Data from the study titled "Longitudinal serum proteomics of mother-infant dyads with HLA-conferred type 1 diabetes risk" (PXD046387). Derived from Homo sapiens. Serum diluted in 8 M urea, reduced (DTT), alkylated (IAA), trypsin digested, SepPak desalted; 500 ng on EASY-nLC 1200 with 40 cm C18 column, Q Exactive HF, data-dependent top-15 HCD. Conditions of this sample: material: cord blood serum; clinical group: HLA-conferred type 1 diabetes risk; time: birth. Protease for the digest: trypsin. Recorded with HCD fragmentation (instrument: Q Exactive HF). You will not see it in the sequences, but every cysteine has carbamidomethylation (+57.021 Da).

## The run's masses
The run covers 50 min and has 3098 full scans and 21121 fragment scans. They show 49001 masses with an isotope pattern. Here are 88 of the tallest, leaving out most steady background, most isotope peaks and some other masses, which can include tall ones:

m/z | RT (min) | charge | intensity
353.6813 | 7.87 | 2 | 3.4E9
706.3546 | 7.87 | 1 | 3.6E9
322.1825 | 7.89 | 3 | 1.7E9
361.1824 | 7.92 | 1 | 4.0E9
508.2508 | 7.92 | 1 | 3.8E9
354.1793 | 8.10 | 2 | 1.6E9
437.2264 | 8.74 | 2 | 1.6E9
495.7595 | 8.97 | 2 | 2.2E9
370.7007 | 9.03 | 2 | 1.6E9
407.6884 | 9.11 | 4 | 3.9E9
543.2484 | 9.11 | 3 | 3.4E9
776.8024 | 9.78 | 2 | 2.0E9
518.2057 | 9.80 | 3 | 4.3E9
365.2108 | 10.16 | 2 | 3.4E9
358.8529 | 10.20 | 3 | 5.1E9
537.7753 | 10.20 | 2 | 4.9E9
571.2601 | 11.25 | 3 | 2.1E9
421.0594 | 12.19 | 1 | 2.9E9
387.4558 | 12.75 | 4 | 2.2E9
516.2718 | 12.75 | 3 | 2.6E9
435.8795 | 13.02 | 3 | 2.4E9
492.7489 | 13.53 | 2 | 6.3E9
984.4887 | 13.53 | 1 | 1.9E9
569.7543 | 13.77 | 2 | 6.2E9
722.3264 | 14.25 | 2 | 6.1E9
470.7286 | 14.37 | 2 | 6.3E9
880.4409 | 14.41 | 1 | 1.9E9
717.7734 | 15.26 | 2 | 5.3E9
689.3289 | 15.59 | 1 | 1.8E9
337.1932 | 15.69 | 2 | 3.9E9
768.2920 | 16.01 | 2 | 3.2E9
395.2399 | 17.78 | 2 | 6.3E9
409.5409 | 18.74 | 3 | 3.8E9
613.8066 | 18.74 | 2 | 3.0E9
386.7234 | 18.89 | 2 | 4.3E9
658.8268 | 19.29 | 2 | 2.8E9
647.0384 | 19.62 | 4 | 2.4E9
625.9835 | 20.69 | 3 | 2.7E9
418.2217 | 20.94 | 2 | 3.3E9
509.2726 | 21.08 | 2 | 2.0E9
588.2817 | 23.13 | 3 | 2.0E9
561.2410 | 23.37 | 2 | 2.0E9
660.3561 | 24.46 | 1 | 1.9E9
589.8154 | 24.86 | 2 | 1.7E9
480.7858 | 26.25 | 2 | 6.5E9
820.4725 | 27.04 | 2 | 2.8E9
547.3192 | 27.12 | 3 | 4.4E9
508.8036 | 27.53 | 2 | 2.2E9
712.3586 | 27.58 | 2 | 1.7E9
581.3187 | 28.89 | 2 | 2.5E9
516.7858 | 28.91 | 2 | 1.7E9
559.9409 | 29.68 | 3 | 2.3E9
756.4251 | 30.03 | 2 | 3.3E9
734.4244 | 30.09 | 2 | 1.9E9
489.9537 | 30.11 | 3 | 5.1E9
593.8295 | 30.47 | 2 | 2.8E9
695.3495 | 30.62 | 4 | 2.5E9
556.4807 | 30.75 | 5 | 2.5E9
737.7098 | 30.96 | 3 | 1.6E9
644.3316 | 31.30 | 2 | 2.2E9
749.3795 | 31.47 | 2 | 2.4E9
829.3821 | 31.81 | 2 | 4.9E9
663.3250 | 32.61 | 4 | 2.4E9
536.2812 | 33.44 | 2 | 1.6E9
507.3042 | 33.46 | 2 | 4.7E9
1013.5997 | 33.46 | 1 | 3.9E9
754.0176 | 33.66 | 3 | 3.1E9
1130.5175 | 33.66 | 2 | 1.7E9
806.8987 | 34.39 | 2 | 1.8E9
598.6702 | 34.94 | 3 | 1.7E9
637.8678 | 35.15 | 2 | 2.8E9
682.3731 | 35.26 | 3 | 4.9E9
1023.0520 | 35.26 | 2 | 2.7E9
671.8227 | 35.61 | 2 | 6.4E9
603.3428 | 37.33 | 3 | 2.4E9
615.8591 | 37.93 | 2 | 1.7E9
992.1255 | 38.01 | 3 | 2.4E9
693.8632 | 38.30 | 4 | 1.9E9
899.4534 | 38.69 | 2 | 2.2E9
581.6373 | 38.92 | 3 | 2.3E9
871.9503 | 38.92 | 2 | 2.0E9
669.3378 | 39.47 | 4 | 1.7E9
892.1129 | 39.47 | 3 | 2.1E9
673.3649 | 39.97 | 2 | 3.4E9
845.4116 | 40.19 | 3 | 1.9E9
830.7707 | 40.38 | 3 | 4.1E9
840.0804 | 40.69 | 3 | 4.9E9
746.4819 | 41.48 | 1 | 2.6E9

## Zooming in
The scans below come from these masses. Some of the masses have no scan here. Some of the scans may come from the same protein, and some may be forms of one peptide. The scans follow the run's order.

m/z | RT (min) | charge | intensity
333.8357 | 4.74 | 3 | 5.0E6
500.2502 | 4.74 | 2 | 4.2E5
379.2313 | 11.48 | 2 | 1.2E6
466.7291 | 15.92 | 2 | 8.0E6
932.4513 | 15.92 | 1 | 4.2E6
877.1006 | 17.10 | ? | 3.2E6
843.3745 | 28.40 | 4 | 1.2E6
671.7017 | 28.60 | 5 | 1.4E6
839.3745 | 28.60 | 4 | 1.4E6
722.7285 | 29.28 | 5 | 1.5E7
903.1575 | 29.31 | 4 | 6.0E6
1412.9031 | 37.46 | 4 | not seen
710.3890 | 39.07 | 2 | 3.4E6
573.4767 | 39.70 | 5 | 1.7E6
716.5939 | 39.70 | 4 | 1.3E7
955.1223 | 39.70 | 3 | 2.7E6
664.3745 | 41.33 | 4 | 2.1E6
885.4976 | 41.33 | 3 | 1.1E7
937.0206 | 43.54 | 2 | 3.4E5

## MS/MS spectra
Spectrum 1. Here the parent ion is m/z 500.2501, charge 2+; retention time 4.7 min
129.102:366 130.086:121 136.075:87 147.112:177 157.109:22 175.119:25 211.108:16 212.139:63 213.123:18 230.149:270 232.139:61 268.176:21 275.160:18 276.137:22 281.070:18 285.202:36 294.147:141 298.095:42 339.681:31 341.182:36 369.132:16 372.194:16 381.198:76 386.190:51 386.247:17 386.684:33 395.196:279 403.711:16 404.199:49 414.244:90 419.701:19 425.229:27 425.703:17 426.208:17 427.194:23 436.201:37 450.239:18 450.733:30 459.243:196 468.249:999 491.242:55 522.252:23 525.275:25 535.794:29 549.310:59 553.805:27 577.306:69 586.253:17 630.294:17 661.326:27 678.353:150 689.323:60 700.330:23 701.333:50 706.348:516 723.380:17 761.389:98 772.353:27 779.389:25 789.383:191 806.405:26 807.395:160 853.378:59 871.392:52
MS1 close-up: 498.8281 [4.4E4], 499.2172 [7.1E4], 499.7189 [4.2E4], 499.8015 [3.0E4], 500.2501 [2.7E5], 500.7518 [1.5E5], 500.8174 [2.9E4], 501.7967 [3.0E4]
What it could be:
1) RKEYEM[+15.9949]K (prob. 99%)
Protein: Alpha-2-macroglobulin (A2M, P01023) (or a close relative)
Peaks accounted for:
147.112 → y1
294.147 → y2
586.253 → y4
285.202 → b2
414.244 → b3
577.306 → b4
706.348 → b5
853.378 → b6
427.194 → b6^2+
129.102 → y1-H2O
130.086 → y1-NH3
230.149 → y2-CH4SO
276.137 → y2-H2O
522.252 → y4-CH4SO
779.389 → y6-CH4SO
268.176 → b2-NH3
689.323 → b5-NH3
789.383 → b6-CH4SO
386.247 → a3
549.310 → a4
678.353 → a5
468.249 → precursor-CH4SO^2+
491.242 → precursor-H2O^2+
136.075 → immonium Y

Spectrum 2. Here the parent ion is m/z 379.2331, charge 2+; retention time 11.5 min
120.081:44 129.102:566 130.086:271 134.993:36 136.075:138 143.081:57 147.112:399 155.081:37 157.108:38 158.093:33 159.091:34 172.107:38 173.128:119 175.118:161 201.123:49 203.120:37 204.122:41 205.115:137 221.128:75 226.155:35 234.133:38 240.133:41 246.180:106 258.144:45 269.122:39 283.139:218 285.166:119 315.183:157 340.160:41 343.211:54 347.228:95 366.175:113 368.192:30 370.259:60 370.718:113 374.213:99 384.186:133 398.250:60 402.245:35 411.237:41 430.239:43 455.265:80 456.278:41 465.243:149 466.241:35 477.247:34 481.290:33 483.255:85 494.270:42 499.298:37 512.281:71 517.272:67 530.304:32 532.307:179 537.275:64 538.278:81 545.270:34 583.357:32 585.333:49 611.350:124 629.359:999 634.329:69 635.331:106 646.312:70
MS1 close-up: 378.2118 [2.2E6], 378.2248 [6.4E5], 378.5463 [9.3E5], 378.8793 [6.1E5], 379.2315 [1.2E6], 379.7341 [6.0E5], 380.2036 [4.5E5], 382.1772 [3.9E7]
What it could be:
1) KPGQTVK (prob. 95%)
Protein: Alpha-2-macroglobulin (A2M, P01023)
Peaks accounted for:
147.112 → y1
246.180 → y2
347.228 → y3
532.307 → y5
629.359 → y6
315.183 → y6^2+
226.155 → b2
411.237 → b4
512.281 → b5
611.350 → b6
129.102 → y1-H2O
130.086 → y1-NH3
258.144 → y5-NH3^2+
494.270 → b5-H2O
583.357 → a6
370.718 → precursor-NH3^2+
155.081 → internal-PG
173.128 → internal-TV-CO
201.123 → internal-TV
283.139 → internal-PGQ
384.186 → internal-PGQT
483.255 → internal-PGQTV

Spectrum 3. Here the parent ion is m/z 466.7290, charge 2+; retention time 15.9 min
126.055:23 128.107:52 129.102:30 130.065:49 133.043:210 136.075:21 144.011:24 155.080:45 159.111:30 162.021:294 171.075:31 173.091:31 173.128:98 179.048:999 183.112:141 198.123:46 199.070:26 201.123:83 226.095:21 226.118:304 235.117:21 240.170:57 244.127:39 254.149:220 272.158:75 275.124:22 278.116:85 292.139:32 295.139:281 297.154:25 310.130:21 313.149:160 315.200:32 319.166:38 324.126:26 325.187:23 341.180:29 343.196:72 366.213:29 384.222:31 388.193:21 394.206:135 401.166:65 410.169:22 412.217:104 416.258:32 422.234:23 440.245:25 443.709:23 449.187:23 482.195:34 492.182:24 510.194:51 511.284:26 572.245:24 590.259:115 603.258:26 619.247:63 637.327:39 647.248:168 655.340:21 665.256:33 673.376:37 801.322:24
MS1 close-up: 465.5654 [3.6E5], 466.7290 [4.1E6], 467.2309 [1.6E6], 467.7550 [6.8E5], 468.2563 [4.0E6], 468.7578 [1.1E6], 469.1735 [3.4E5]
What it could be:
1) VTAAPQSVC (prob. 99%)
Protein: Alpha-2-macroglobulin (A2M, P01023)
Peaks accounted for:
179.048 → y1
278.116 → y2
590.259 → y5
201.123 → b2
272.158 → b3
343.196 → b4
440.245 → b5
655.340 → b7
572.245 → y5-H2O
183.112 → b2-H2O
254.149 → b3-H2O
325.187 → b4-H2O
422.234 → b5-H2O
637.327 → b7-H2O
173.128 → a2
315.200 → a4
155.080 → internal-TA-H2O
173.091 → internal-TA
198.123 → internal-PQ-CO
226.118 → internal-PQ
244.127 → internal-TAA
295.139 → internal-PQS-H2O
297.154 → internal-APQ
313.149 → internal-PQS
341.180 → internal-TAAP
412.217 → internal-PQSV
133.043 → immonium C(cam)

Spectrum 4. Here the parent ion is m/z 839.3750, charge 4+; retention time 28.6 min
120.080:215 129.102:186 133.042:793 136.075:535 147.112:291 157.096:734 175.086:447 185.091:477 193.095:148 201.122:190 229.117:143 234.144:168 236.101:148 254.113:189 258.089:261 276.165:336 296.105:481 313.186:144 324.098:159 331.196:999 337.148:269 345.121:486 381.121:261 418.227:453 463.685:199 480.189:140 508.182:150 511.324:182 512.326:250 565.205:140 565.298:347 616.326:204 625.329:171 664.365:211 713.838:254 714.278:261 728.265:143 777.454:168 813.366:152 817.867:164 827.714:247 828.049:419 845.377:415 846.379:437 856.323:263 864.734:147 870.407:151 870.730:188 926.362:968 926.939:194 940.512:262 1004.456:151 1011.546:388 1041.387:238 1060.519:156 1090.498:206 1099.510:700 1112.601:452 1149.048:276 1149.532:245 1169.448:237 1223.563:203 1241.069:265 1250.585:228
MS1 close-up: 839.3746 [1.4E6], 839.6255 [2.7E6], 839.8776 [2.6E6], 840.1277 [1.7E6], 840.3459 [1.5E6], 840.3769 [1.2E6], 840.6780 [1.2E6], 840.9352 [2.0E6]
What it could be:
1) SPCYGYQW[+15.9949]VSEEHEEAHHTAYLVFSPSK (prob. 90%)
Protein: Alpha-2-macroglobulin (A2M, P01023)
Peaks accounted for:
147.112 → y1
234.144 → y2
331.196 → y3
418.227 → y4
565.298 → y5
664.365 → y6
777.454 → y7
940.512 → y8
1011.546 → y9
1112.601 → y10
625.329 → y11^2+
926.939 → y16^2+
1099.510 → y19^2+
1149.048 → y20^2+
185.091 → b2
345.121 → b3
508.182 → b4
565.205 → b5
728.265 → b6
856.323 → b7
129.102 → y1-H2O
313.186 → y3-H2O
616.326 → y11-H2O^2+
1090.498 → y19-H2O^2+
1241.069 → y21-H2O^2+
1041.387 → b8-NH3
157.096 → a2
480.189 → a4
258.089 → internal-PC
296.105 → internal-CY-CO
324.098 → internal-CY
381.121 → internal-CYG
120.080 → immonium F
133.042 → immonium C(cam)
136.075 → immonium Y

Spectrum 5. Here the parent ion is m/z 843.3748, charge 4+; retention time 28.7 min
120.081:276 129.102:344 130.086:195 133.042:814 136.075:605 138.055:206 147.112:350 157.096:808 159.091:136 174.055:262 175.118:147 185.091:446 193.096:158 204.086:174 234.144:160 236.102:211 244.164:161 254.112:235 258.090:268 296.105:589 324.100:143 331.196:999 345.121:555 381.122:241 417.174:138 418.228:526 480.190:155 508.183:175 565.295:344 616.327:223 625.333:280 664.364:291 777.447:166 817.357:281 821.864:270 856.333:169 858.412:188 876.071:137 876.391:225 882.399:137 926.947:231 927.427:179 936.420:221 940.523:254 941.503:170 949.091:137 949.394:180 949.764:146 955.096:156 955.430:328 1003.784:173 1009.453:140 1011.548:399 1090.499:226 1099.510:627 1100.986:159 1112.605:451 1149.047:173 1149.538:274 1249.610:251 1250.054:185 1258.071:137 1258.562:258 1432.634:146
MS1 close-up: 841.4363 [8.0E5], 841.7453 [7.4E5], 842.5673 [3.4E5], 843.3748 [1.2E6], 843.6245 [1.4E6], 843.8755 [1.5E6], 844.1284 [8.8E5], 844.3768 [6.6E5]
Relative to scan 4, the neutral mass is about 16.00 Da heavier. The peaks in common include that scan's y6, y7, y9, y10, y11^2+, y16^2+, y19^2+ and y20^2+.
What it could be:
1) SPCYGYQW[+31.9898]VSEEHEEAHHTAYLVFSPSK (prob. 90%)
Protein: Alpha-2-macroglobulin (A2M, P01023)
Peaks accounted for:
147.112 → y1
234.144 → y2
331.196 → y3
418.228 → y4
565.295 → y5
664.364 → y6
777.447 → y7
1011.548 → y9
1112.605 → y10
625.333 → y11^2+
858.412 → y15^2+
926.947 → y16^2+
1099.510 → y19^2+
1149.047 → y20^2+
1258.071 → y21^2+
955.096 → y24^3+
1009.453 → y25^3+
185.091 → b2
345.121 → b3
508.183 → b4
856.333 → b7
129.102 → y1-H2O
130.086 → y1-NH3
616.327 → y11-H2O^2+
1090.499 → y19-H2O^2+
157.096 → a2
480.190 → a4
258.090 → internal-PC
296.105 → internal-CY-CO
324.100 → internal-CY
381.122 → internal-CYG
120.081 → immonium F
133.042 → immonium C(cam)
136.075 → immonium Y
159.091 → immonium W
955.430 → y24^3+ iso1
1258.562 → y21^2+ iso1

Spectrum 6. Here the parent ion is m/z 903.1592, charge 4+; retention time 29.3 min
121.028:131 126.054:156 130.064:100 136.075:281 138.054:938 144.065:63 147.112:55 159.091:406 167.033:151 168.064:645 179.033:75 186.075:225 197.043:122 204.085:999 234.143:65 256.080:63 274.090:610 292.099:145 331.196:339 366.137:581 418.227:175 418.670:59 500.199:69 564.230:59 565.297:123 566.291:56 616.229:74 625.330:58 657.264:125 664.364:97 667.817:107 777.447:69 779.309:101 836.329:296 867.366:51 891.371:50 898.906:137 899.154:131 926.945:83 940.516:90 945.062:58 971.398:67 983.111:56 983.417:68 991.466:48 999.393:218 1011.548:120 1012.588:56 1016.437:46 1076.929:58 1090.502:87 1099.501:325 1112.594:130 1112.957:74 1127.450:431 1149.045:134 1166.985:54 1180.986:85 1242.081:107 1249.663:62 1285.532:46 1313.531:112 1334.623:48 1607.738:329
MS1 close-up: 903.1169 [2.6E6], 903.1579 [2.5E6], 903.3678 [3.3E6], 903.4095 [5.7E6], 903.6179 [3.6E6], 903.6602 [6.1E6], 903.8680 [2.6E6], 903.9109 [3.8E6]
Compared with scan 5, the neutral mass is about 239.14 Da heavier. The peaks in common include scan 5's y6, y7, y9, y10, y11^2+, y16^2+, y19^2+ and y20^2+.
What it could be:
1) DRSPCYGYQWVSEEHEEAHHTAYLVFSPSK (prob. 99%)
Protein: Alpha-2-macroglobulin (A2M, P01023)
Peaks accounted for:
147.112 → y1
234.143 → y2
331.196 → y3
418.227 → y4
565.297 → y5
664.364 → y6
777.447 → y7
940.516 → y8
1011.548 → y9
1112.594 → y10
1249.663 → y11
625.330 → y11^2+
926.945 → y16^2+
991.466 → y17^2+
1099.501 → y19^2+
1149.045 → y20^2+
1242.081 → y21^2+
779.309 → b6
836.329 → b7
418.670 → b7^2+
999.393 → b8
500.199 → b8^2+
1127.450 → b9
564.230 → b9^2+
1313.531 → b10
657.264 → b10^2+
1076.929 → b17^2+
1180.986 → b19^2+
945.062 → b23^3+
1090.502 → y19-H2O^2+
971.398 → a8
1285.532 → a10
898.906 → precursor-NH3^4+
136.075 → immonium Y
159.091 → immonium W
899.154 → precursor-NH3^4+ iso1

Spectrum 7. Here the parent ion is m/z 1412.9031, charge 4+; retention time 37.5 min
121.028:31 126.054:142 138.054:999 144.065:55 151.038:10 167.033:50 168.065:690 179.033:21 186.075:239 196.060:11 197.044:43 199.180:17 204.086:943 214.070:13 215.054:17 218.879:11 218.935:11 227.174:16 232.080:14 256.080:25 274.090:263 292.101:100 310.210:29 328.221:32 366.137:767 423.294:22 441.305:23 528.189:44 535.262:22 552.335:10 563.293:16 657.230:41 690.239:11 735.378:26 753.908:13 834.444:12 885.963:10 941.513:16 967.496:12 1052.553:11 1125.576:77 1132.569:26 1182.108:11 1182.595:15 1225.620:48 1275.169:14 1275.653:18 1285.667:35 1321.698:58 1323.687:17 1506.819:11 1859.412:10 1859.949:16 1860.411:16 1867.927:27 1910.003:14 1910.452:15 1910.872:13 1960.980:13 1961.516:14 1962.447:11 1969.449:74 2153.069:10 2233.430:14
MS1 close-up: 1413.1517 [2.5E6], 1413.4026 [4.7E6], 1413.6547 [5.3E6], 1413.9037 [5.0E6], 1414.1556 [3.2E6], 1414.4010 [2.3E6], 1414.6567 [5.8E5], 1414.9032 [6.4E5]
What it could be: unknown

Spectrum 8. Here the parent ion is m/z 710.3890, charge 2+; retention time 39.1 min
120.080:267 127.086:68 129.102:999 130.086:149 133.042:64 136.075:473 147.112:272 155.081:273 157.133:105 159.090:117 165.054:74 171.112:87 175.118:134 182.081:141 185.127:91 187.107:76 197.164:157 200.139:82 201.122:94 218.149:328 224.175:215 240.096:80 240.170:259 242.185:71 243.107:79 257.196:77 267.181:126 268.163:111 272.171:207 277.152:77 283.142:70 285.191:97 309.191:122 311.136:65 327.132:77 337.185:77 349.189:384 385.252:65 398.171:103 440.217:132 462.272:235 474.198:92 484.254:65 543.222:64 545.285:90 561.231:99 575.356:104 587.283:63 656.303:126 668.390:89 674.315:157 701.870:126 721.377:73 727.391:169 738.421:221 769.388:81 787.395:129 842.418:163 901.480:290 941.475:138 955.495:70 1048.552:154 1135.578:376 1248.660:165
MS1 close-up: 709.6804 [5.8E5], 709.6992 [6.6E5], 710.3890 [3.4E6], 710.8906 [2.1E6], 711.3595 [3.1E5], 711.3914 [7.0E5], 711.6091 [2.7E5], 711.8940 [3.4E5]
What it could be:
1) [+43.0058]-KLSFYYLIMAK (prob. 90%)
Protein: Alpha-2-macroglobulin (A2M, P01023)
Peaks accounted for:
147.112 → y1
218.149 → y2
349.189 → y3
462.272 → y4
575.356 → y5
738.421 → y6
901.480 → y7
1048.552 → y8
1135.578 → y9
1248.660 → y10
285.191 → b2
129.102 → y1-H2O
130.086 → y1-NH3
200.139 → y2-H2O
201.122 → y2-NH3
267.181 → b2-H2O
268.163 → b2-NH3
941.475 → b7-NH3
257.196 → a2
701.870 → precursor-NH3^2+
277.152 → internal-YL
283.142 → internal-FY-CO
311.136 → internal-FY
327.132 → internal-YY
398.171 → internal-SFY
440.217 → internal-YYL
474.198 → internal-FYY
561.231 → internal-SFYY
587.283 → internal-FYYL
120.080 → immonium F
136.075 → immonium Y

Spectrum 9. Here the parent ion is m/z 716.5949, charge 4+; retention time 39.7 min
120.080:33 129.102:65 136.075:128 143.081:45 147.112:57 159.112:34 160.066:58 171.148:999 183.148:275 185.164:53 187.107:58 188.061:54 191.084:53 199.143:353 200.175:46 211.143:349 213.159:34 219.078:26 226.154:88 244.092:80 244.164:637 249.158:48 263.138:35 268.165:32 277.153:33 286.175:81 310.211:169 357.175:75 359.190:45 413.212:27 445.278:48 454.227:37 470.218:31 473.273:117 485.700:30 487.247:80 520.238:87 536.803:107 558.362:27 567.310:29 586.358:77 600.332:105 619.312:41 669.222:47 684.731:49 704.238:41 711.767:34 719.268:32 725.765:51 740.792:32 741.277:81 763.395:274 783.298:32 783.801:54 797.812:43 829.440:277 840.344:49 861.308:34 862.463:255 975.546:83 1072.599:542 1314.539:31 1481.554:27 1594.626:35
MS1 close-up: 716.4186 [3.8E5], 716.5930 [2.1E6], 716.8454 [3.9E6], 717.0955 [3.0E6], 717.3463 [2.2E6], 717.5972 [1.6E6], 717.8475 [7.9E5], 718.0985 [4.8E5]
What it could be:
1) VVSMDENFHPLNELIPLVYIQDPK + an iron(III) ion in place of three protons (+52.911 Da) (site open) (prob. 90%)
Protein: Alpha-2-macroglobulin (A2M, P01023)
Peaks accounted for:
147.112 → y1
244.164 → y2
359.190 → y3
487.247 → y4
600.332 → y5
763.395 → y6
862.463 → y7
975.546 → y8
1072.599 → y9
536.803 → y9^2+
199.143 → b2
286.175 → b3
783.298 → b13^2+
129.102 → y1-H2O
226.154 → y2-H2O
470.218 → y4-NH3
268.165 → b3-H2O
171.148 → a2
159.112 → internal-VS-CO
183.148 → internal-PL-CO
185.164 → internal-LV-CO
187.107 → internal-VS
191.084 → internal-SM-CO
211.143 → internal-PL
213.159 → internal-LV
219.078 → internal-SM
244.092 → internal-EN
249.158 → internal-YI-CO
263.138 → internal-VY
277.153 → internal-YI
310.211 → internal-PLV
357.175 → internal-LNE
454.227 → internal-PLNE
473.273 → internal-PLVY
520.238 → internal-YIQD
567.310 → internal-PLNEL
586.358 → internal-PLVYI
120.080 → immonium F
136.075 → immonium Y
783.801 → b13^2+ iso1

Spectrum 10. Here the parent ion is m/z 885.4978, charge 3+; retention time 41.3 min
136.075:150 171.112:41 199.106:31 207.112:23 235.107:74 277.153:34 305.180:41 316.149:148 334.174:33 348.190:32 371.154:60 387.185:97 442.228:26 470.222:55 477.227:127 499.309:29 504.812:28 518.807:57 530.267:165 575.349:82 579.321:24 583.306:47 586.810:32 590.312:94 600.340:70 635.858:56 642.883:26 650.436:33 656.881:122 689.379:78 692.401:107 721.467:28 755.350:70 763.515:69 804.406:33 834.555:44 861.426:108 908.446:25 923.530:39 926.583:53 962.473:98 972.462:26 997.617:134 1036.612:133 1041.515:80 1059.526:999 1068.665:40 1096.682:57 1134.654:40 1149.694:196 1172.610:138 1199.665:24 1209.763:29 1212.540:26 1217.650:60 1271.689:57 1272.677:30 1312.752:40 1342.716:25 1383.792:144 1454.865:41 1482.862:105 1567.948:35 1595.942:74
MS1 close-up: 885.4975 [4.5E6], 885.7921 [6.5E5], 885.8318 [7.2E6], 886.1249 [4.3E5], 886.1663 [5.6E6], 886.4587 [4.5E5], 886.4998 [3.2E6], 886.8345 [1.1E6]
What it could be:
1) SDIAPVARLLIYAVLPTGDVIGDSAK (prob. 99%)
Protein: Alpha-2-macroglobulin (A2M, P01023)
Peaks accounted for:
305.180 → y3
477.227 → y5
590.312 → y6
689.379 → y7
804.406 → y8
861.426 → y9
962.473 → y10
1059.526 → y11
530.267 → y11^2+
1172.610 → y12
586.810 → y12^2+
1271.689 → y13
1342.716 → y14
1134.654 → y22^2+
316.149 → b3
387.185 → b4
583.306 → b6
923.530 → b9
1036.612 → b10
518.807 → b10^2+
1149.694 → b11
575.349 → b11^2+
1312.752 → b12
656.881 → b12^2+
1383.792 → b13
692.401 → b13^2+
1482.862 → b14
1595.942 → b15
1041.515 → y11-H2O
1454.865 → a14
1567.948 → a15
171.112 → internal-VA
199.106 → internal-PT
207.112 → internal-YA-CO
235.107 → internal-YA
277.153 → internal-IY
334.174 → internal-YAV
348.190 → internal-IYA
371.154 → internal-PTGD
470.222 → internal-PTGDV
650.436 → internal-PVARLL
136.075 → immonium Y

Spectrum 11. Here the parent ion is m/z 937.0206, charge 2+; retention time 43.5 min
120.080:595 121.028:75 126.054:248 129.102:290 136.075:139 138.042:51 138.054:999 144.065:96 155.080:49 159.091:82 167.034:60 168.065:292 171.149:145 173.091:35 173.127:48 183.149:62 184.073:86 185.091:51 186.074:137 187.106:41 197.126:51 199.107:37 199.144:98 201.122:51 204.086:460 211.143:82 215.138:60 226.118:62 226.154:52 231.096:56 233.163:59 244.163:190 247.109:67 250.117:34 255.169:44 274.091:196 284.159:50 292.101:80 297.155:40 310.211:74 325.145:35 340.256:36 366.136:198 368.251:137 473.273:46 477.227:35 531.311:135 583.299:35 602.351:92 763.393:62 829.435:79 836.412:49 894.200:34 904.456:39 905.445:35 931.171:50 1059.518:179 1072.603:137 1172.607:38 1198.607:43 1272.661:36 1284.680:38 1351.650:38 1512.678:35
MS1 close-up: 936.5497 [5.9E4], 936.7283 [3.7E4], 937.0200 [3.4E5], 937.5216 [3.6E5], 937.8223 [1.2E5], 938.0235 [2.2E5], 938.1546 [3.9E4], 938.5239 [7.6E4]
What it could be:
1) [+27.9949]-LLIYAVLPTGDVIGDSAK (prob. 40%)
Protein: Alpha-2-macroglobulin (A2M, P01023), if the peptide is right
Peaks accounted for:
477.227 → y5
1059.518 → y11
1172.607 → y12
255.169 → b2
368.251 → b3
531.311 → b4
602.351 → b5
129.102 → y1-H2O
201.122 → y2-NH3
340.256 → a3
136.075 → immonium Y

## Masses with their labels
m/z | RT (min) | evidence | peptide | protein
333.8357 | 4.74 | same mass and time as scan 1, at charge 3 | RKEYEM[+15.9949]K | A2M (or a close relative)
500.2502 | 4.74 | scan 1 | RKEYEM[+15.9949]K | A2M (or a close relative)
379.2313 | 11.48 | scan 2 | KPGQTVK | A2M
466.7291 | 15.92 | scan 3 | VTAAPQSVC | A2M
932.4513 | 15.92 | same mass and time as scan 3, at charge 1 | VTAAPQSVC | A2M
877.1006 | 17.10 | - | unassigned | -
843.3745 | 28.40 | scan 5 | SPCYGYQW[+31.9898]VSEEHEEAHHTAYLVFSPSK | A2M
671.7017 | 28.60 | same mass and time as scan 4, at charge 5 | SPCYGYQW[+15.9949]VSEEHEEAHHTAYLVFSPSK | A2M
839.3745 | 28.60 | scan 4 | SPCYGYQW[+15.9949]VSEEHEEAHHTAYLVFSPSK | A2M
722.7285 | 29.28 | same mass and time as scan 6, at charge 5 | DRSPCYGYQWVSEEHEEAHHTAYLVFSPSK | A2M
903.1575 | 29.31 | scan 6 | DRSPCYGYQWVSEEHEEAHHTAYLVFSPSK | A2M
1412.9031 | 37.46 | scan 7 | unassigned | -
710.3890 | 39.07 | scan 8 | [+43.0058]-KLSFYYLIMAK | A2M
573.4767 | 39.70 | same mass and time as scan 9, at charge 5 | VVSMDENFHPLNELIPLVYIQDPK with an iron(III) ion in place of three protons (+52.911 Da); the site is not settled | A2M
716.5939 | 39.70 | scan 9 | VVSMDENFHPLNELIPLVYIQDPK and an iron(III) ion in place of three protons (+52.911 Da), position not fixed by the fragments | A2M
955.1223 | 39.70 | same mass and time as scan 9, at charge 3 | VVSMDENFHPLNELIPLVYIQDPK with an iron(III) ion in place of three protons (+52.911 Da) (unlocalised) | A2M
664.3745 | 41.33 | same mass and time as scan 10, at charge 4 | SDIAPVARLLIYAVLPTGDVIGDSAK | A2M
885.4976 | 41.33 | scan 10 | SDIAPVARLLIYAVLPTGDVIGDSAK | A2M
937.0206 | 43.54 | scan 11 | [+27.9949]-LLIYAVLPTGDVIGDSAK (only a guess) | A2M, if the peptide is right

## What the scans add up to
- Scans 1, 2, 3, 4, 5, 6, 8, 9 and 10: 8 peptides of Alpha-2-macroglobulin (A2M, P01023). These scans cover residues 139-145, 148-171, 313-319, 427-456, 492-502, 532-557 and 587-595 of its 1474 residues. 1 of the peptides could also come from a close relative. Scan 11 may belong here too.